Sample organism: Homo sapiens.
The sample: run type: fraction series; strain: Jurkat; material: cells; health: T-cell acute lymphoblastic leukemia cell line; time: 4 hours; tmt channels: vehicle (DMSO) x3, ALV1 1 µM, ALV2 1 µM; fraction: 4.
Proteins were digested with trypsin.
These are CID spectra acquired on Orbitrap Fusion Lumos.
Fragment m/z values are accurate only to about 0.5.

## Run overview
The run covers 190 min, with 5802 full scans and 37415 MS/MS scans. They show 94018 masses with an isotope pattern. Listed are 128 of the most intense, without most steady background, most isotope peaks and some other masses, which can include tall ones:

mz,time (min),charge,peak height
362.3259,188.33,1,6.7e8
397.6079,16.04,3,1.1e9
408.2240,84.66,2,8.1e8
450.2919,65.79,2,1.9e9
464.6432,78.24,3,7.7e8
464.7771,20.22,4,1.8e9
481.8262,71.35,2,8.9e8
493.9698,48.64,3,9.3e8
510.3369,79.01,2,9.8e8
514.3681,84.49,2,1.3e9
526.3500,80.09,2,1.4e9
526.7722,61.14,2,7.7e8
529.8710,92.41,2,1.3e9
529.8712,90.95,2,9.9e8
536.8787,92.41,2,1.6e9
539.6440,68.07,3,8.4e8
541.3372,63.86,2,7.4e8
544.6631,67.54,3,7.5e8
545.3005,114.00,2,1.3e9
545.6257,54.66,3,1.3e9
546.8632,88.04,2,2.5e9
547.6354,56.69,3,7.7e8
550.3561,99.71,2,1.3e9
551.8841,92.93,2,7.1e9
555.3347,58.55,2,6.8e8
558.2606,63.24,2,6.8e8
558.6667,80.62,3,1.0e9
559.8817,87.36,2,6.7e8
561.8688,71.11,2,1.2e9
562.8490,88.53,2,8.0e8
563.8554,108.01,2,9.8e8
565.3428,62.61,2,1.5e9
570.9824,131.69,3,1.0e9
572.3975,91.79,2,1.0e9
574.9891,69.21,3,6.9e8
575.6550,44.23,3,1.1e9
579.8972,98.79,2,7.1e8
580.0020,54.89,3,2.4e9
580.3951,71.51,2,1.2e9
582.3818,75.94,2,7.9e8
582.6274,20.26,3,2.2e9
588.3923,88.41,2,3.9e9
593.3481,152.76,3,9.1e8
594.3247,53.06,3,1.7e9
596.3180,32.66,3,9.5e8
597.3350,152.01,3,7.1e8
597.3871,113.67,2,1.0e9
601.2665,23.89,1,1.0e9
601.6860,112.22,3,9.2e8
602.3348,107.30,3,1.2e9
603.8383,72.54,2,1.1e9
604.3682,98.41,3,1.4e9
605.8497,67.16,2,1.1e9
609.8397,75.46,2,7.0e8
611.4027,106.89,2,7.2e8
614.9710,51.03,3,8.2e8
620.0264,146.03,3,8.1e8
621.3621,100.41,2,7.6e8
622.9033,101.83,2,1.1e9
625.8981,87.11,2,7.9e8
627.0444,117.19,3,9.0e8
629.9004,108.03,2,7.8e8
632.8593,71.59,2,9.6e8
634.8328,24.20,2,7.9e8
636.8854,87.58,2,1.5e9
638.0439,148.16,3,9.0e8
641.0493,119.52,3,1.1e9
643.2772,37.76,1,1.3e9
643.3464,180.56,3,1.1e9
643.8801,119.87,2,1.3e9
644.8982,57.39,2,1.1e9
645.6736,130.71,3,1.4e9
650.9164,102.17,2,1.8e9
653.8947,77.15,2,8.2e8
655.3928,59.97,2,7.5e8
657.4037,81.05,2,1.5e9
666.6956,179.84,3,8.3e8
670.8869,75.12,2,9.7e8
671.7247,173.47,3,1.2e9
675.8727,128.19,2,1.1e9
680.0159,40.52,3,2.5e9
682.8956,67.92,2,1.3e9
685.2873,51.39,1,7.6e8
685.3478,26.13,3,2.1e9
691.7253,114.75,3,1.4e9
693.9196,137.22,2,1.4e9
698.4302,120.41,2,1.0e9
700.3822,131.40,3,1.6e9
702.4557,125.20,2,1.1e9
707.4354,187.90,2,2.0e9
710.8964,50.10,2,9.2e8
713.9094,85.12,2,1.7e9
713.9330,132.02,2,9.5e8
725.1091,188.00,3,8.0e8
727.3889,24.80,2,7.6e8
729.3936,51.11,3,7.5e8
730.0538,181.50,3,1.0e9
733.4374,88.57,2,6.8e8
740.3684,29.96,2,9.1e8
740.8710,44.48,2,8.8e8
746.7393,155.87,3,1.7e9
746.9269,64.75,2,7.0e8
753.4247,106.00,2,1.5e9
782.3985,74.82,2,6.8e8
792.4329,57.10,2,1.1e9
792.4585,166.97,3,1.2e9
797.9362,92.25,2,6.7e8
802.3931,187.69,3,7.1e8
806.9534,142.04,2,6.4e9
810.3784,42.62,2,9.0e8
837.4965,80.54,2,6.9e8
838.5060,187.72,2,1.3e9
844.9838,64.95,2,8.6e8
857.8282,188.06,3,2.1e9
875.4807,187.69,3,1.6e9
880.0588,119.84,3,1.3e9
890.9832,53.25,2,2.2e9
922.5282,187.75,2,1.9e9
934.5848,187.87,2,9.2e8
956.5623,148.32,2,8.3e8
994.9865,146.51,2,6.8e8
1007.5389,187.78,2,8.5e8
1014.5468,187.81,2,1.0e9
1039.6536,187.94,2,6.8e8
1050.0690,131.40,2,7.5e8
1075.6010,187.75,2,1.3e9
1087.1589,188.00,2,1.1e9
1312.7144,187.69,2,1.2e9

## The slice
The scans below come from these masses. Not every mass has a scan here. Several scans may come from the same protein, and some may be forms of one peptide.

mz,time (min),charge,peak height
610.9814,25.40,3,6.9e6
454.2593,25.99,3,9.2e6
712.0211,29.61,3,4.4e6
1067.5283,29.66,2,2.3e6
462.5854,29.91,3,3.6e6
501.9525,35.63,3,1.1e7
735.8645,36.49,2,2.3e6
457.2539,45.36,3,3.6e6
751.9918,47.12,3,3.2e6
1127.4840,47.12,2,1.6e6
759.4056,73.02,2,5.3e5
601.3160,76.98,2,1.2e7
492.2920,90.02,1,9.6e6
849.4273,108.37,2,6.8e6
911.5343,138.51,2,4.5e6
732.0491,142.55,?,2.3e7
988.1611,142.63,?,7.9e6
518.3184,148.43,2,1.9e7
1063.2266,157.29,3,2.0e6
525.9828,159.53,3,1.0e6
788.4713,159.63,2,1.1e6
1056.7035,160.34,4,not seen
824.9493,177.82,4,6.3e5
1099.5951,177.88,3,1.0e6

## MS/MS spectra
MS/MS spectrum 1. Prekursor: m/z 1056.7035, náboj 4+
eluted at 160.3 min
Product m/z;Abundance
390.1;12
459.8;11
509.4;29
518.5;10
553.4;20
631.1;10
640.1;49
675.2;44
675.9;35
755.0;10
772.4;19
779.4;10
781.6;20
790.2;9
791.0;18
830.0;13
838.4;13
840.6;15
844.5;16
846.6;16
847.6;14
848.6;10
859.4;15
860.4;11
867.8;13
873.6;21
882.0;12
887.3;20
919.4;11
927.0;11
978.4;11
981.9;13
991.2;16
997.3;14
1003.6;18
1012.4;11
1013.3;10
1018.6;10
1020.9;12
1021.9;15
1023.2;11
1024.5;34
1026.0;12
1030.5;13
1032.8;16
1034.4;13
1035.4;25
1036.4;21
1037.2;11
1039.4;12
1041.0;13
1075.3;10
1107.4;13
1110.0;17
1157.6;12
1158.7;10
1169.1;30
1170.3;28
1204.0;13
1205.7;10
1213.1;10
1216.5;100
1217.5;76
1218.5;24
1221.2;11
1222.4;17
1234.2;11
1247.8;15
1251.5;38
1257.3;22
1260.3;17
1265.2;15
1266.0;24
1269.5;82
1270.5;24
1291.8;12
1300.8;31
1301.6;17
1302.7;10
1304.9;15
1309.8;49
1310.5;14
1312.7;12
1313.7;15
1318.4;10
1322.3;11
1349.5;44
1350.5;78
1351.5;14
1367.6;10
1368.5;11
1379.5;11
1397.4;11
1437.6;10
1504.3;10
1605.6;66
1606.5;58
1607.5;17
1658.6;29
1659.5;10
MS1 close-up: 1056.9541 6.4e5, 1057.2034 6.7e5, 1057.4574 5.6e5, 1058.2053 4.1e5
Identified fragments:
859.4: y7
1216.5: y10 +PPY
1379.5: y11 +Y
1605.6: y13 +PE
553.4: b2 +[TMT6plex]-YC[Carbamidomethyl]
779.4: b4 +PQ[Deamidated]
1107.4: b8
1222.4: b9 +D
1350.5: b11 +GA
1309.8: b24(2+)
919.4: b6-18
1349.5: b25-18(2+)
1251.5: b23-18(2+) or a10
1217.5: y10 M+1
1351.5: b11 M+1
1606.5: y13 M+1
Likeliest peptide: [TMT6plex]-YC[Carbamidomethyl]PQ[Deamidated]GTVADGAPSGTGDC[Carbamidomethyl]PDPGEVPEYPPYYQEEAGY
Confidence: leaning, 70%
Could also be: [TMT6plex]-YC[Carbamidomethyl]PQGTVADGAPSGTGDC[Carbamidomethyl]PDPGEVPEYPPYYQEEAGY via the M+1 peak (doubtful, 10%); [TMT6plex]-YC[Carbamidomethyl]PQGTVADGAPSGTGDC[Carbamidomethyl]PDPGEVPEYPPYYQ[Deamidated]EEAGY (doubtful, 5%)
From: Calponin-2 (CNN2, Q99439)

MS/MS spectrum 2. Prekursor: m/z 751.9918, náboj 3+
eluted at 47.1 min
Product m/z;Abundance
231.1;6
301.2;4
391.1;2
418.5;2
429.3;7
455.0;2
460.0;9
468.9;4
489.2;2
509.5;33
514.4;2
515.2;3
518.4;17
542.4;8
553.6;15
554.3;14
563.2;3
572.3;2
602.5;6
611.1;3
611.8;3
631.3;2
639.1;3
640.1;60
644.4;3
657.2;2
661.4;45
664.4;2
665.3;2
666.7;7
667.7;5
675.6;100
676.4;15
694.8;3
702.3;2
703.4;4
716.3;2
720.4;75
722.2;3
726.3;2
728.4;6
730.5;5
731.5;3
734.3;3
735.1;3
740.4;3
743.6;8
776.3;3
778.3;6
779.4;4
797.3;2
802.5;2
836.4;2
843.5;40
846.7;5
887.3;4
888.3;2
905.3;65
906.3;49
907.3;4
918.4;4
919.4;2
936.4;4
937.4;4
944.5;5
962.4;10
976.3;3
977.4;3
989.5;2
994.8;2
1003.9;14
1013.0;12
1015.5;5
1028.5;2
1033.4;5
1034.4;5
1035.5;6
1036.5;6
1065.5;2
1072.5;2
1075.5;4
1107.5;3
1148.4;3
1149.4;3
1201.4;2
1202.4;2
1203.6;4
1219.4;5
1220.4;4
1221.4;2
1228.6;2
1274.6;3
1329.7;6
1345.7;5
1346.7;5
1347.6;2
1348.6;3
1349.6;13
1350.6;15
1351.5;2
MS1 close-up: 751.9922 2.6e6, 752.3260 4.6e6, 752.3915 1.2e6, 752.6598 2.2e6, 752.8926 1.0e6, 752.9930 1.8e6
Identified fragments:
231.1: y2 +PD
391.1: y3 +C[Carbamidomethyl]
563.2: y5 +GD
905.3: y9
976.3: y10 +A
1033.4: y11 +G
1148.4: y12 +D
1219.4: y13 +A
778.3: b4
936.4: b6 +GT
1035.5: b7 +V
518.4: b7(2+)
640.1: b10(2+) +ADG
1349.6: b11 +A
675.6: b11(2+)
887.3: y9-18
918.4: b6-18
1203.6: b9-18
1003.9: b18-18(2+) or b18-17(2+)
779.4: b4 M+1
888.3: y9-18 M+1
906.3: y9 M+1
1220.4: y13 M+1
Likeliest peptide: [TMT6plex]-YC[Carbamidomethyl]PQGTVADGAPSGTGDC[Carbamidomethyl]PD
Confidence: fairly confident, 90%
From: Calponin-2 (CNN2, Q99439)

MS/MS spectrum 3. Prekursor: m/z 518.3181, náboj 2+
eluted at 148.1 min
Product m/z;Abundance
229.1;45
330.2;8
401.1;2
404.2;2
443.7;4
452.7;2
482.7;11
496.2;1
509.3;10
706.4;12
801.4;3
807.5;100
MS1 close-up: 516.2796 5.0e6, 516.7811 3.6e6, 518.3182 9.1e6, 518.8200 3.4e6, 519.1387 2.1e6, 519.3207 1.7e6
Identified fragments:
229.1: y2 +PL
330.2: y3 +T
706.4: b4
807.5: b5 +T
509.3: p-18(2+)
Likeliest peptide: [TMT6plex]-VYTITPL
Confidence: confident, 98%
From: Beta-arrestin-2 (ARRB2, P32121)

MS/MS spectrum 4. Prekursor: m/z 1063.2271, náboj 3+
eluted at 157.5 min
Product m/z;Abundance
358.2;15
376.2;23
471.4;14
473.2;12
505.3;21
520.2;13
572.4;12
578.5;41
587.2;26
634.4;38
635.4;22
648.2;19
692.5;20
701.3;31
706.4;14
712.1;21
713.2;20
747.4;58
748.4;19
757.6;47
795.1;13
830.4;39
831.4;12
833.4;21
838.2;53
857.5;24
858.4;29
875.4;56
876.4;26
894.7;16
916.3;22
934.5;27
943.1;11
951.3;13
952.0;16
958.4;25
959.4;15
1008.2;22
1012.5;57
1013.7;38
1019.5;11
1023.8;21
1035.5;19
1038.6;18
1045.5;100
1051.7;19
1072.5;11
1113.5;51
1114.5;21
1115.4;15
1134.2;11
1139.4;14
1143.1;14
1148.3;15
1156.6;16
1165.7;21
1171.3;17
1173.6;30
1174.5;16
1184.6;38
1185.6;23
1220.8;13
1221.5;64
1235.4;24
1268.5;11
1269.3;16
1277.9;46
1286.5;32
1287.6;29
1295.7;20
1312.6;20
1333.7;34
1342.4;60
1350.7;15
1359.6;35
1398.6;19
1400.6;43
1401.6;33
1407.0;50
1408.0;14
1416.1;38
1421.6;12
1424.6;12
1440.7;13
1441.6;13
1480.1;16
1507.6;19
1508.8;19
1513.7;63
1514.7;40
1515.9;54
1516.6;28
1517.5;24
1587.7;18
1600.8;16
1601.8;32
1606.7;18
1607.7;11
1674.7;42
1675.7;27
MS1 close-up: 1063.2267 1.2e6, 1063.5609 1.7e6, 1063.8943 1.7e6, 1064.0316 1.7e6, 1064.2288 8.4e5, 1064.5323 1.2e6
Identified fragments:
376.2: y1 +K[TMT6plex]
505.3: y2 +E
634.4: y3 +E
747.4: y4 +L
875.4: y5 +Q
1012.5: y6 +H
1113.5: y7 +T
1184.6: y8 +A
1312.6: y9 +Q
1440.7: y10 +Q
1587.7: y11 +F
1674.7: y12 +S
838.2: y12(2+)
894.7: y13(2+) +I
1008.2: y15(2+) +LN
1359.6: y21(2+)
1416.1: y22(2+) +L
358.2: b1 +[TMT6plex]-Q
572.4: b3 +LT
701.3: b4 +E
830.4: b5 +E
958.4: b6 +Q
1072.5: b7 +N
1173.6: b8 +T
1286.5: b9 +L
1400.6: b10 +N
1513.7: b11 +I
757.6: b11(2+)
1600.8: b12 +S
1221.5: b19(2+)
1277.9: b20(2+) +L
1342.4: b21(2+) +E
857.5: y5-18
858.4: y5-17
1295.7: y9-17
1268.5: b9-18 or b20-18(2+)
748.4: y4 M+1
831.4: b5 M+1
876.4: y5 M+1
959.4: b6 M+1
1114.5: y7 M+1
1174.5: b8 M+1
1185.6: y8 M+1
1287.6: b9 M+1
1401.6: b10 M+1
1441.6: y10 M+1
1514.7: b11 M+1
1675.7: y12 M+1
Likeliest peptide: [TMT6plex]-QLTEEQNTLNISFQQATHQLEEK[TMT6plex]
Confidence: confident, 99%
From: Golgin subfamily A member 4 (GOLGA4, Q13439)

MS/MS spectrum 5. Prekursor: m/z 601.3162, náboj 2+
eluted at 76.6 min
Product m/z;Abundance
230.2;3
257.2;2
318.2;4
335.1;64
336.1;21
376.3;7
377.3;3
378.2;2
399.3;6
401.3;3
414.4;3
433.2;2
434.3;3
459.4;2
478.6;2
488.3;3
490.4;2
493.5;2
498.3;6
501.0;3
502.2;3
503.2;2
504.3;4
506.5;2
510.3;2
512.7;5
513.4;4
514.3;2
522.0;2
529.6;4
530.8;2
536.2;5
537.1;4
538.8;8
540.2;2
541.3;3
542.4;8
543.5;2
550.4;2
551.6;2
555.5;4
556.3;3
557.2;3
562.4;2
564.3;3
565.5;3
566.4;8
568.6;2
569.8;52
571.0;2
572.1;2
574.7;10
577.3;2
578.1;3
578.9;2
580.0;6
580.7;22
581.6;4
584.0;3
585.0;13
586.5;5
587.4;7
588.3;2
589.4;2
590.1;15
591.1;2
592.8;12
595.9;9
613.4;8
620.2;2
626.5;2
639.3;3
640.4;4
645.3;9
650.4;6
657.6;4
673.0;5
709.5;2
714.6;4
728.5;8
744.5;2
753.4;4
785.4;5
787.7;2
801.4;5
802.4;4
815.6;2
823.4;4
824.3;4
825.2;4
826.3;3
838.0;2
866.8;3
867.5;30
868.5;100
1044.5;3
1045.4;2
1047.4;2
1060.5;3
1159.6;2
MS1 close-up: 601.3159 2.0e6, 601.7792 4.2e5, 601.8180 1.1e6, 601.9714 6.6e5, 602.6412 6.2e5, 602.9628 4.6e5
Identified fragments: nothing assigned
Likeliest peptide: no reliable match

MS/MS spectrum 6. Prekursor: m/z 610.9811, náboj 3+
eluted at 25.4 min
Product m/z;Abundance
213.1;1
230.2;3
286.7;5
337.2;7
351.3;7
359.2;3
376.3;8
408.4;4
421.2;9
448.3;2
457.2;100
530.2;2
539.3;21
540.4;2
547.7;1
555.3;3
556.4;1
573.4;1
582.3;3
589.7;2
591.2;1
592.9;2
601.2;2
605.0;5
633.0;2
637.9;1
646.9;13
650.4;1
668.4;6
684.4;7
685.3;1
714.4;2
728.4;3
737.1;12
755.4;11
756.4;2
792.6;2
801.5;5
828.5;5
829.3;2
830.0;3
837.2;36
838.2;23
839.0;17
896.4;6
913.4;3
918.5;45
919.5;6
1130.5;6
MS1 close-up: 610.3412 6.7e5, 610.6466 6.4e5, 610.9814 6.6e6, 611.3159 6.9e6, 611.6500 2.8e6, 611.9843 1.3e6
Identified fragments:
376.3: y1 +K[TMT6plex]
539.3: y2 +Y
668.4: y3 +E
755.4: y4 +S
918.5: y5 +Y
1130.5: y7 +PD
737.1: y10(2+) +GRE
359.2: b1 +[TMT6plex]-E
286.7: b3(2+) +GR
351.3: b4(2+) +E
913.4: b6 +PD
457.2: b6(2+)
582.3: b8(2+) +YS
646.9: b9(2+) +E
555.3: b3-17
684.4: b4-17
896.4: b6-17
605.0: p-18(3+)
540.4: y2 M+1
556.4: b3-17 M+1
685.3: b4-17 M+1
756.4: y4 M+1
919.5: y5 M+1
Likeliest peptide: [TMT6plex]-EGREPDYSEYK[TMT6plex]
Confidence: confident, 99%
From: SURP and G-patch domain-containing protein 1 (SUGP1, Q8IWZ8)

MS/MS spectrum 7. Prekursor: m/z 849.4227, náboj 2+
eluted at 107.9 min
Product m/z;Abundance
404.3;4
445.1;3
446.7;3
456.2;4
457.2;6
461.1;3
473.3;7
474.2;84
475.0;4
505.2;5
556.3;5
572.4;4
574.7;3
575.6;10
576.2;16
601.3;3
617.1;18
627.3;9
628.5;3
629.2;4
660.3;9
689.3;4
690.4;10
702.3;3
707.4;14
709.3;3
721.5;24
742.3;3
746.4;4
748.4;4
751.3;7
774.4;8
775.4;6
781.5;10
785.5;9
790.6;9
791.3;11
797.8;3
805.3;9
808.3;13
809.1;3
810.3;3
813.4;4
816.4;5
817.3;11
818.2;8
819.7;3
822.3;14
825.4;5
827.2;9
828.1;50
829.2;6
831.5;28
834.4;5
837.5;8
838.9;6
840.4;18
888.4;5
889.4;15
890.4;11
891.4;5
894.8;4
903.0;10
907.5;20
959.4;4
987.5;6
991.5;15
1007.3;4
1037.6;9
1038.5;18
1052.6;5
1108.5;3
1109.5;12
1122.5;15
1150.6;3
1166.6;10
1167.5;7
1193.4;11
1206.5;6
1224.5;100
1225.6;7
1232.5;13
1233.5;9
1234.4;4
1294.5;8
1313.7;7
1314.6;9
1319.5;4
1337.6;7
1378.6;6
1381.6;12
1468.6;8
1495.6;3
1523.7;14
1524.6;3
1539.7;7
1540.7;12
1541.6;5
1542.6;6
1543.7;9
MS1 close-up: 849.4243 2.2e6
Identified fragments:
474.2: y4
660.3: y6 +AD
791.3: y7 +M
890.4: y8 +V
991.5: y9 +T
1122.5: y10 +M
1193.4: y11 +A
1294.5: y12 +T
1381.6: y13 +S
404.3: b2 +[TMT6plex]-SS
505.2: b3 +T
576.2: b4 +A
707.4: b5 +M
808.3: b6 +T
907.5: b7 +V
1038.5: b8 +M
1109.5: b9 +A
1224.5: b10 +D
1337.6: b11 +L
1523.7: b13 +GE
456.2: y4-18
457.2: y4-17
689.3: b5-18
889.4: b7-18
1206.5: b10-18
1319.5: b11-18
840.4: p-18(2+)
891.4: y8 M+1
1225.6: b10 M+1
1524.6: b13 M+1
Likeliest peptide: [TMT6plex]-SSTAMTVMADLGER
Confidence: confident, 99%
From: 1-acyl-sn-glycerol-3-phosphate acyltransferase beta (AGPAT2, O15120)

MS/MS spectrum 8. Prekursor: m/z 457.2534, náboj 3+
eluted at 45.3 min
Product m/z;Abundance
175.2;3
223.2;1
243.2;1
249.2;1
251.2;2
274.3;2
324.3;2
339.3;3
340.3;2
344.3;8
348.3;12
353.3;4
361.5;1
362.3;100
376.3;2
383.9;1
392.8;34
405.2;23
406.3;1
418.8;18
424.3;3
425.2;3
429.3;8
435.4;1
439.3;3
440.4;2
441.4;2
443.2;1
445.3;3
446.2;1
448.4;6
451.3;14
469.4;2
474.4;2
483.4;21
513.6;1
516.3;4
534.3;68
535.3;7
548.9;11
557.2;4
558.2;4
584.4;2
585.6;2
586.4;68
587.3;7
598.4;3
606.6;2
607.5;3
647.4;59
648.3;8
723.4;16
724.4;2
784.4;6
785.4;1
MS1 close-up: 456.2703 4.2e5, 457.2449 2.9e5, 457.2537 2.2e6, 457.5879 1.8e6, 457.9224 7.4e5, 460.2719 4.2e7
Identified fragments:
175.2: y1 +R
405.2: y3 +MV
534.3: y4 +E
647.4: y5 +L
324.3: y5(2+)
784.4: y6 +H
392.8: y6(2+)
344.3: b1 +[TMT6plex]-N
586.4: b3 +LE
723.4: b4 +H
362.3: b4(2+)
418.8: b5(2+) +L
483.4: b6(2+) +E
548.9: b7(2+) +M
598.4: b8(2+) +V
516.3: y4-18
439.3: b2-18
429.3: a2
451.3: p-18(3+)
406.3: y3 M+1
535.3: y4 M+1
587.3: b3 M+1
648.3: y5 M+1
724.4: b4 M+1
785.4: y6 M+1
Likeliest peptide: [TMT6plex]-NLEHLEMVR
Confidence: confident, 99%
From: F-box only protein 38 (FBXO38, Q6PIJ6)

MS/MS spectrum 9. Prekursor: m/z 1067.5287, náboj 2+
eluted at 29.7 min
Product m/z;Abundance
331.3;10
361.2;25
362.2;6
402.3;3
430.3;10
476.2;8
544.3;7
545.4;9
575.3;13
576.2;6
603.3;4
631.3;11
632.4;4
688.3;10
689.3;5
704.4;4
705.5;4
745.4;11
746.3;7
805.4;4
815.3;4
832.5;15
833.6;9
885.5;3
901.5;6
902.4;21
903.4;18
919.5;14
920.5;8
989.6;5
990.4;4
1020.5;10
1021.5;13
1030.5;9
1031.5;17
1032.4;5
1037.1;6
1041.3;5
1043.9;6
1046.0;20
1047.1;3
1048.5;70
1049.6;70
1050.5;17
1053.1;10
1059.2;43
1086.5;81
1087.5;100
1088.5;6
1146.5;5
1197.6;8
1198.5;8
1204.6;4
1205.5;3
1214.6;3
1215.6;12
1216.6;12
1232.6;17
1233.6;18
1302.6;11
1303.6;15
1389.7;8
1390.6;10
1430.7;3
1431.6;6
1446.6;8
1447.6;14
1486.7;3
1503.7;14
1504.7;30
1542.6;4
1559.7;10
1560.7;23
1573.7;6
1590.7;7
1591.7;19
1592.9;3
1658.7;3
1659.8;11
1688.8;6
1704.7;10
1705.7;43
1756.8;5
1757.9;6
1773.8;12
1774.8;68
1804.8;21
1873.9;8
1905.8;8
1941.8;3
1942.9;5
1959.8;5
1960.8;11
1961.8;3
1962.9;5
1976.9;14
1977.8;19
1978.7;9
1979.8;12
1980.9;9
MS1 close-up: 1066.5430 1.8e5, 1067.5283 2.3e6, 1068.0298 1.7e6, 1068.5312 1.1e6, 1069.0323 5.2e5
Identified fragments:
361.2: y3 +VSR
476.2: y4 +D
575.3: y5 +V
704.4: y6 +E
805.4: y7 +T
989.6: y9 +SP
1086.5: y10 +P
1215.6: y11 +E
1302.6: y12 +S
1389.7: y13 +S
1446.6: y14 +G
1503.7: y15 +G
1590.7: y16 +S
1704.7: y17 +N
331.3: b1 +[TMT6plex]-T
430.3: b2 +V
544.3: b3 +N
631.3: b4 +S
688.3: b5 +G
745.4: b6 +G
832.5: b7 +S
919.5: b8 +S
1048.5: b9 +E
1232.6: b11 +PS
1430.7: b13 +PT
1559.7: b14 +E
1658.7: b15 +V
1773.8: b16 +D
1959.8: b18 +VS
885.5: y8-17
1197.6: y11-18
1486.7: y15-17
1573.7: y16-17
815.3: b7-17
901.5: b8-18
1030.5: b9-18
1031.5: b9-17
1214.6: b11-18
1756.8: b16-17
1942.9: b18-17
402.3: a2
603.3: a4
1020.5: a9
1204.6: a11
902.4: y8 or b8-17
362.2: y3 M+1
576.2: y5 M+1
632.4: b4 M+1
689.3: b5 M+1
746.3: b6 M+1
833.6: b7 M+1
920.5: b8 M+1
1032.4: b9-17 M+1
1757.9: b16-17 M+1
Likeliest peptide: [TMT6plex]-TVNSGGSSEPSPTEVDVSR
Confidence: confident, 99%
From: F-box only protein 38 (FBXO38, Q6PIJ6)

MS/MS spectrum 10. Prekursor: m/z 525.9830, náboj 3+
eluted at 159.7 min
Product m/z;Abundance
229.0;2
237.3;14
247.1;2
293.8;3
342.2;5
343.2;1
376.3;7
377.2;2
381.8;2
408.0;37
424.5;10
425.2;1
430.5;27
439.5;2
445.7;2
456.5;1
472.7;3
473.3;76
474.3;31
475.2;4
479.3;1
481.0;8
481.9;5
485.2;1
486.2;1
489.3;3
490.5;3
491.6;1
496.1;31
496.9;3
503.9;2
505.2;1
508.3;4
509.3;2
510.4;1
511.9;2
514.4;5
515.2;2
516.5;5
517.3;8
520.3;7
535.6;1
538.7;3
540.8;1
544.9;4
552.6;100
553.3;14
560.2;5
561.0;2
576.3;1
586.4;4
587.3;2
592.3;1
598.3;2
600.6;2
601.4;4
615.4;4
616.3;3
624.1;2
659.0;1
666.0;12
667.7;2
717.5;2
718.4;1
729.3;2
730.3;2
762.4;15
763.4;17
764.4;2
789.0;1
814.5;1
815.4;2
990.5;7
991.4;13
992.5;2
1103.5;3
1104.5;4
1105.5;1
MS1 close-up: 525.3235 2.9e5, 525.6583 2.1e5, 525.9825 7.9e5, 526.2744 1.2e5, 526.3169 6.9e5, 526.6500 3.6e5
Identified fragments:
376.3: y1 +K[TMT6plex]
473.3: y2 +P
237.3: y2(2+)
586.4: y3 +L
717.5: y4 +M
408.0: y5(2+) +P
615.4: b4
762.4: b5 +F
381.8: b5(2+)
430.5: b6(2+) +P
990.5: b7 +M
496.1: b7(2+)
1103.5: b8 +L
552.6: b8(2+)
377.2: y1 M+1
474.3: y2 M+1
718.4: y4 M+1
Likeliest peptide: [TMT6plex]-NISAFPMLPK[TMT6plex]
Confidence: confident, 99%
From: Nuclear receptor coactivator 3 (NCOA3, Q9Y6Q9)

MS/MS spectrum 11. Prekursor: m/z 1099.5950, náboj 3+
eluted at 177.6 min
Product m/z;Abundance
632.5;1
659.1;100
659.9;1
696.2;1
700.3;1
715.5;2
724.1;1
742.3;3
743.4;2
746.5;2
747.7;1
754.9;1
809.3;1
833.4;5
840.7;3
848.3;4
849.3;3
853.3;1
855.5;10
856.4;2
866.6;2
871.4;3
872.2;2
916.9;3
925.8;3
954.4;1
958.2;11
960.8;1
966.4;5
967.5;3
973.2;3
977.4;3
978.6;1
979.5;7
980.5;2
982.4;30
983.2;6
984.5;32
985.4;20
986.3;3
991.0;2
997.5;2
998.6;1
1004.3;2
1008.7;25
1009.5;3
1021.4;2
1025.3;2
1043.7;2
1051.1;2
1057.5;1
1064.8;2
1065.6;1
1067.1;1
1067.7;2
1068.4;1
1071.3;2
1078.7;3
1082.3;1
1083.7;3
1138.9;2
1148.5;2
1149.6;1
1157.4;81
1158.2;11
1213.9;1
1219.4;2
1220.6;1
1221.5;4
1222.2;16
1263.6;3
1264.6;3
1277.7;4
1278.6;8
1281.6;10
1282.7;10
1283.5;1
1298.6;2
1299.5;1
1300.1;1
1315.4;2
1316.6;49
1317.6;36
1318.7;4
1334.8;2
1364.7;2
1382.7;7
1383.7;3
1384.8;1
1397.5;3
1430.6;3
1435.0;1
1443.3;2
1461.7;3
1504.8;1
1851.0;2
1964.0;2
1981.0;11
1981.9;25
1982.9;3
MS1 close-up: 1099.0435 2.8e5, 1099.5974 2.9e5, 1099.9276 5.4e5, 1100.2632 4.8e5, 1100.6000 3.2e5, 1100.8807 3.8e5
Identified fragments:
746.5: y4
833.4: y5 +S
1219.4: y9
1316.6: y10 +P
659.1: y10(2+)
715.5: y11(2+) +I
958.2: y16(2+)
1008.7: y17(2+) +T
1157.4: y20(2+) +PSI
1221.5: y21(2+) +E
1278.6: y22(2+) +L
742.3: b7
855.5: b8 +L
984.5: b9 +E
1281.6: b12 +PSI
1382.7: b13 +T
1981.0: b19
1298.6: y10-18
966.4: b9-18
1263.6: b12-18
982.4: b19-18(2+)
747.7: y4 M+1
856.4: b8 M+1
967.5: b9-18 M+1
985.4: b9 M+1
1220.6: y9 M+1
1282.7: b12 M+1
1299.5: y10-18 M+1
1317.6: y10 M+1
1383.7: b13 M+1
Likeliest peptide: LGLESEILEPSITPVTSTIPPTSTSNQQK[TMT6plex]
Confidence: confident, 99%
From: WW domain-binding protein 4 (WBP4, O75554)

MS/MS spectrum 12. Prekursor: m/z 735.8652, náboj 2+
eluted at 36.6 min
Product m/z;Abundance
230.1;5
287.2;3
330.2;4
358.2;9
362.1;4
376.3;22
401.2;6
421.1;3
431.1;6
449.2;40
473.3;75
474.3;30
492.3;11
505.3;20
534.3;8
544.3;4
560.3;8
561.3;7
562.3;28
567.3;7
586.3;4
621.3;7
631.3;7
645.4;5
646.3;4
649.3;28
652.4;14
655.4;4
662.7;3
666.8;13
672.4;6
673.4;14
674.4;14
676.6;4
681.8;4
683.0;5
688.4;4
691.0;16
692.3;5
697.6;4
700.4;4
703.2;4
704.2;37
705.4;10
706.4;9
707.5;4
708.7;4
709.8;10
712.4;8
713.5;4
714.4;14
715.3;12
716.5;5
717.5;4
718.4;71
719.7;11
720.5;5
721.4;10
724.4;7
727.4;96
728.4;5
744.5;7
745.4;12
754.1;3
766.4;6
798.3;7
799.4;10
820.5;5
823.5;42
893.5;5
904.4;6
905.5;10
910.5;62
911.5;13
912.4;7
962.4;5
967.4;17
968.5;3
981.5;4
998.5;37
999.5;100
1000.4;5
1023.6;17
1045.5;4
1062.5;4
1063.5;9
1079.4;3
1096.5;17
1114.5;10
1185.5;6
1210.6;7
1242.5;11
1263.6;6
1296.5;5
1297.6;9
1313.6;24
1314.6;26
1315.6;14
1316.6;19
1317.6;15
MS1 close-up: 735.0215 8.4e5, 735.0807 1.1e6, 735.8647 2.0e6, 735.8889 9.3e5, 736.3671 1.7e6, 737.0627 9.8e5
Identified fragments:
567.3: y5
798.3: y7 +AC[Carbamidomethyl]
998.5: y9 +SI
287.2: b1 +[TMT6plex]-G
358.2: b2 +A
473.3: b3 +D
560.3: b4 +S
673.4: b5 +I
744.5: b6 +A
904.4: b7 +C[Carbamidomethyl]
1062.5: b9 +GT
1296.5: b11 +FS
492.3: y4-18
893.5: y8-18
981.5: y9-17
1096.5: y10-17
655.4: b5-18
330.2: a2
645.4: a5
474.3: b3 M+1
Likeliest peptide: [TMT6plex]-GADSIAC[Carbamidomethyl]GTFSR
Confidence: confident, 99%
From: Protein FAM53B (FAM53B, Q14153)

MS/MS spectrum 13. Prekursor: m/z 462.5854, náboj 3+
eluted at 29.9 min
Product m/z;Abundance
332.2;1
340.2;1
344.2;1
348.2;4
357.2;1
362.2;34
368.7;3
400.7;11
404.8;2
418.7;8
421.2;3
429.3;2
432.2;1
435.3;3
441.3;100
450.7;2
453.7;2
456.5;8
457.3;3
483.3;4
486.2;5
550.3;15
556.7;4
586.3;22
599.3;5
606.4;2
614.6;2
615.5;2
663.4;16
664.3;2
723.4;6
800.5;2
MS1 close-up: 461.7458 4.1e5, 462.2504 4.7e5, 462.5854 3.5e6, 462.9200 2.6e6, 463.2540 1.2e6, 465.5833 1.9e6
Compared with scan 8, the neutral mass is about 16.00 Da heavier. Recurring here: scan 8's b1, b3, b4, b4(2+), b5(2+) and b6(2+). Moved by the same mass, divided by the ion's charge: that scan's b7(2+) to 556.7, b8(2+) to 606.4, y3 to 421.2, y4 to 550.3, y5 to 663.4.
Identified fragments:
421.2: y3 +M[Oxidation]VR
550.3: y4 +E
663.4: y5 +L
800.5: y6 +H
400.7: y6(2+)
344.2: b1 +[TMT6plex]-N
457.3: b2 +L
586.3: b3 +E
723.4: b4 +H
362.2: b4(2+)
418.7: b5(2+) +L
483.3: b6(2+) +E
556.7: b7(2+) +M[Oxidation]
606.4: b8(2+) +V
664.3: y5 M+1
Likeliest peptide: [TMT6plex]-NLEHLEM[Oxidation]VR
Confidence: confident, 99%
From: F-box only protein 38 (FBXO38, Q6PIJ6)

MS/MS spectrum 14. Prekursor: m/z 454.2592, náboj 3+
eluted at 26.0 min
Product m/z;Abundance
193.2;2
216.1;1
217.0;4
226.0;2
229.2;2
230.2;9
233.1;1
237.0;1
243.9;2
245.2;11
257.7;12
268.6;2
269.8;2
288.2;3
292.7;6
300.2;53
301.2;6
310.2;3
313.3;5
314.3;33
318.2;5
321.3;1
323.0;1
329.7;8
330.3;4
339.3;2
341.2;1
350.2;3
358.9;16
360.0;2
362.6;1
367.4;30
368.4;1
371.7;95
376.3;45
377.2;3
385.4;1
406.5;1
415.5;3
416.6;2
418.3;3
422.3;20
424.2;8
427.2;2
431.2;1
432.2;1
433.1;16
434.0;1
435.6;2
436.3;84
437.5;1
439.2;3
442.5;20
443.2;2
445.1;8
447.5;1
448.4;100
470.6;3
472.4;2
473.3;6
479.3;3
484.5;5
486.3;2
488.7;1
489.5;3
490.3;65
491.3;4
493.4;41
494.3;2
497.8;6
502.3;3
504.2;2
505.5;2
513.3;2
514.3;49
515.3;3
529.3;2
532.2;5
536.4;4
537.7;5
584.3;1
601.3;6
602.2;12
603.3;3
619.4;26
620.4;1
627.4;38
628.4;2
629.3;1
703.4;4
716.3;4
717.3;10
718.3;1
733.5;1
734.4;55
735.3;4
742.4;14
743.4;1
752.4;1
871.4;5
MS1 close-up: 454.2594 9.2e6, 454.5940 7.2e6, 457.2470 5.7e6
Identified fragments:
376.3: y1 +K[TMT6plex]
490.3: y2 +N
619.4: y3 +E
310.2: y3(2+)
734.4: y4 +D
424.2: y5(2+) +I
497.8: y6(2+) +F
514.3: b2 +[TMT6plex]-HF
257.7: b2(2+)
627.4: b3 +I
314.3: b3(2+)
742.4: b4 +D
371.7: b4(2+)
871.4: b5 +E
436.3: b5(2+)
493.4: b6(2+) +N
473.3: y2-17
601.3: y3-18
716.3: y4-18
717.3: y4-17
367.4: y4(2+) or b1
448.4: p-18(3+)
377.2: y1 M+1
491.3: y2 M+1
515.3: b2 M+1
620.4: y3 M+1
628.4: b3 M+1
718.3: y4-17 M+1
735.3: y4 M+1
743.4: b4 M+1
Likeliest peptide: [TMT6plex]-HFIDENK[TMT6plex]
Confidence: confident, 99%
From: E3 ubiquitin-protein ligase UBR2 (UBR2, Q8IWV8)

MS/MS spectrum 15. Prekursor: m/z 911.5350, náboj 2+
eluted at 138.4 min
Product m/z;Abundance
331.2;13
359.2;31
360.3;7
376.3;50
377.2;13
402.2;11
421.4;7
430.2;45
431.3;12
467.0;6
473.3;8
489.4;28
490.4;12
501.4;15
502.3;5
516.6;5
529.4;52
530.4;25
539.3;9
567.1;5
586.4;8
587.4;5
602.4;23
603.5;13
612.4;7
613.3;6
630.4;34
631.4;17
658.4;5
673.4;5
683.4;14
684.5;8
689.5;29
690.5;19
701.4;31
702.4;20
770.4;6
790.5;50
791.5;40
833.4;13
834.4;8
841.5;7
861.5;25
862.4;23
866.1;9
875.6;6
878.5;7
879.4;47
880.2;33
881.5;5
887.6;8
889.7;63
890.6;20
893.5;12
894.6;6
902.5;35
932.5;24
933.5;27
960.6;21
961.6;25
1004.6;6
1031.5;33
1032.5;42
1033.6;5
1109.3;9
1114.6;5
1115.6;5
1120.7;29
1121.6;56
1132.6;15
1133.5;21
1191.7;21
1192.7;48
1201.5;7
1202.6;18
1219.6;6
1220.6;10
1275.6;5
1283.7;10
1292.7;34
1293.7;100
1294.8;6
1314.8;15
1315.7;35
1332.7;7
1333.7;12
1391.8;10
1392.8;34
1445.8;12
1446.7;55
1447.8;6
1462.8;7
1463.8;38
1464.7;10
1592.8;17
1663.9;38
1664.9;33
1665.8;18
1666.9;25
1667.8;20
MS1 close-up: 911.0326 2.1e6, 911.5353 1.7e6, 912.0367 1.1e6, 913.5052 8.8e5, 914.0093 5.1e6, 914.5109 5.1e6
Identified fragments:
376.3: y1 +K[TMT6plex]
489.4: y2 +I
602.4: y3 +L
689.5: y4 +S
790.5: y5 +T
889.7: y6 +V
960.6: y7 +A
1120.7: y8 +C[Carbamidomethyl]
1191.7: y9 +A
1292.7: y10 +T
1391.8: y11 +V
1462.8: y12 +A
359.2: b1 +[TMT6plex]-E
430.2: b2 +A
529.4: b3 +V
630.4: b4 +T
701.4: b5 +A
861.5: b6 +C[Carbamidomethyl]
932.5: b7 +A
1031.5: b8 +V
1132.6: b9 +T
1219.6: b10 +S
1332.7: b11 +L
1445.8: b12 +I
1275.6: y10-17
612.4: b4-18
683.4: b5-18
1114.6: b9-18
1115.6: b9-17
1201.5: b10-18
1314.8: b11-18
331.2: a1
402.2: a2
501.4: a3
673.4: a5
360.3: b1 M+1
377.2: y1 M+1
431.3: b2 M+1
490.4: y2 M+1
530.4: b3 M+1
631.4: b4 M+1
890.6: y6 M+1
Likeliest peptide: [TMT6plex]-EAVTAC[Carbamidomethyl]AVTSLIK[TMT6plex] via the M+1 peak
Confidence: confident, 99%
From: Protein FAM53B (FAM53B, Q14153)

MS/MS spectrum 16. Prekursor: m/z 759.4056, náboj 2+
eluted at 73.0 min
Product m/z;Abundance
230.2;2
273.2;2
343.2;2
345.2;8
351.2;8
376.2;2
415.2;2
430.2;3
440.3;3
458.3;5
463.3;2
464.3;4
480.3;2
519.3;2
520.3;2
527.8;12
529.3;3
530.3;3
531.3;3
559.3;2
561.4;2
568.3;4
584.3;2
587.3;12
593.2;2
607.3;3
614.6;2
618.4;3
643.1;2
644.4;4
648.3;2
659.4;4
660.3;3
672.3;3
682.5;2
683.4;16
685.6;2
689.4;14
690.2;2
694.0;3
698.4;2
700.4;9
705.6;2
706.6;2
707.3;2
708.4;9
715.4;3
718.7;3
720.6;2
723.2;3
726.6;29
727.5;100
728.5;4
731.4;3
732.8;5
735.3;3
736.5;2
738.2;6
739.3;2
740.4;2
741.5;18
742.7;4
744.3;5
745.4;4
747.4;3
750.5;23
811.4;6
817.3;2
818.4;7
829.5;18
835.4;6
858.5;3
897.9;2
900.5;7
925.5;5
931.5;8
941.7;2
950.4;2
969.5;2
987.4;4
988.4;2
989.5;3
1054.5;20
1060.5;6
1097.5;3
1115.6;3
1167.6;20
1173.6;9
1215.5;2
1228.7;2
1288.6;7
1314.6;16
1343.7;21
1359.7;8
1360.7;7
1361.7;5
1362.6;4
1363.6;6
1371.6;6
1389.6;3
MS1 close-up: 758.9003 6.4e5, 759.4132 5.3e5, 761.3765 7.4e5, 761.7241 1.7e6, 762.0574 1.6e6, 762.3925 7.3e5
Identified fragments:
531.3: y4
618.4: y5 +S
689.4: y6 +A
818.4: y7 +E
931.5: y8 +L
1060.5: y9 +E
1173.6: y10 +I
345.2: b1 +[TMT6plex]-D
458.3: b2 +I
700.4: b4 +EL
829.5: b5 +E
900.5: b6 +A
987.4: b7 +S
1115.6: b8 +Q
1228.7: b9 +L
1343.7: b10 +D
273.2: y2-17
440.3: b2-18
682.5: b4-18
683.4: b4-17
811.4: b5-18
969.5: b7-18
1097.5: b8-18
430.2: a2
559.3: a3
587.3: b3 or y10(2+)
750.5: p-18(2+)
690.2: y6 M+1
988.4: b7 M+1
Likeliest peptide: [TMT6plex]-DIELEASQLDR
Confidence: confident, 99%
From: Structural maintenance of chromosomes protein 1B (SMC1B, Q8NDV3)

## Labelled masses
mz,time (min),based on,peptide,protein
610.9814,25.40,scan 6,[TMT6plex]-EGREPDYSEYK[TMT6plex],SUGP1
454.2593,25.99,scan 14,[TMT6plex]-HFIDENK[TMT6plex],UBR2
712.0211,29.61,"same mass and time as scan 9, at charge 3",[TMT6plex]-TVNSGGSSEPSPTEVDVSR,FBXO38
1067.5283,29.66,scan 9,[TMT6plex]-TVNSGGSSEPSPTEVDVSR,FBXO38
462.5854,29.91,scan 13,[TMT6plex]-NLEHLEM[Oxidation]VR,FBXO38
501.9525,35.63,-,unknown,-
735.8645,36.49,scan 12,[TMT6plex]-GADSIAC[Carbamidomethyl]GTFSR,FAM53B
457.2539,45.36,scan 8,[TMT6plex]-NLEHLEMVR,FBXO38
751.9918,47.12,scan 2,[TMT6plex]-YC[Carbamidomethyl]PQGTVADGAPSGTGDC[Carbamidomethyl]PD,CNN2
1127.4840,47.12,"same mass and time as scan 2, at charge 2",[TMT6plex]-YC[Carbamidomethyl]PQGTVADGAPSGTGDC[Carbamidomethyl]PD,CNN2
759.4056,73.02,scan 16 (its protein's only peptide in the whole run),[TMT6plex]-DIELEASQLDR,SMC1B (rests on one peptide)
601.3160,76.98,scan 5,unknown,-
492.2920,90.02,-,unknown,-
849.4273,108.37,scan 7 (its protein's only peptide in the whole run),[TMT6plex]-SSTAMTVMADLGER,AGPAT2 (rests on one peptide)
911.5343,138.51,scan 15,[TMT6plex]-EAVTAC[Carbamidomethyl]AVTSLIK[TMT6plex] via the M+1 peak,FAM53B
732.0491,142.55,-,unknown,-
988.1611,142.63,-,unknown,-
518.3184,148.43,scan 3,[TMT6plex]-VYTITPL,ARRB2
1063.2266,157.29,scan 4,[TMT6plex]-QLTEEQNTLNISFQQATHQLEEK[TMT6plex],GOLGA4
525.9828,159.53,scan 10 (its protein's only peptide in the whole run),[TMT6plex]-NISAFPMLPK[TMT6plex],NCOA3 (rests on one peptide)
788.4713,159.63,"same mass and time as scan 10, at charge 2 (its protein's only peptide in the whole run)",[TMT6plex]-NISAFPMLPK[TMT6plex],NCOA3 (rests on one peptide)
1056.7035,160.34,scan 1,[TMT6plex]-YC[Carbamidomethyl]PQ[Deamidated]GTVADGAPSGTGDC[Carbamidomethyl]PDPGEVPEYPPYYQEEAGY (modification uncertain),CNN2
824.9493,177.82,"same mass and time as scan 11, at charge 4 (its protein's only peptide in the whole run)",LGLESEILEPSITPVTSTIPPTSTSNQQK[TMT6plex],WBP4 (rests on one peptide)
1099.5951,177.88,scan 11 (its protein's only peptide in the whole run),LGLESEILEPSITPVTSTIPPTSTSNQQK[TMT6plex],WBP4 (rests on one peptide)

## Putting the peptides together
- Scans 1 and 2: 2 peptides of Calponin-2 (CNN2, Q99439). These scans cover residues 273-309 of its 309 residues.
- Scans 8, 9 and 13: 2 peptides of F-box only protein 38 (FBXO38, Q6PIJ6). These scans cover residues 263-271 and 730-748 of its 1188 residues.
- Scans 12 and 15: 2 peptides of Protein FAM53B (FAM53B, Q14153). These scans cover residues 13-24 and 82-94 of its 422 residues.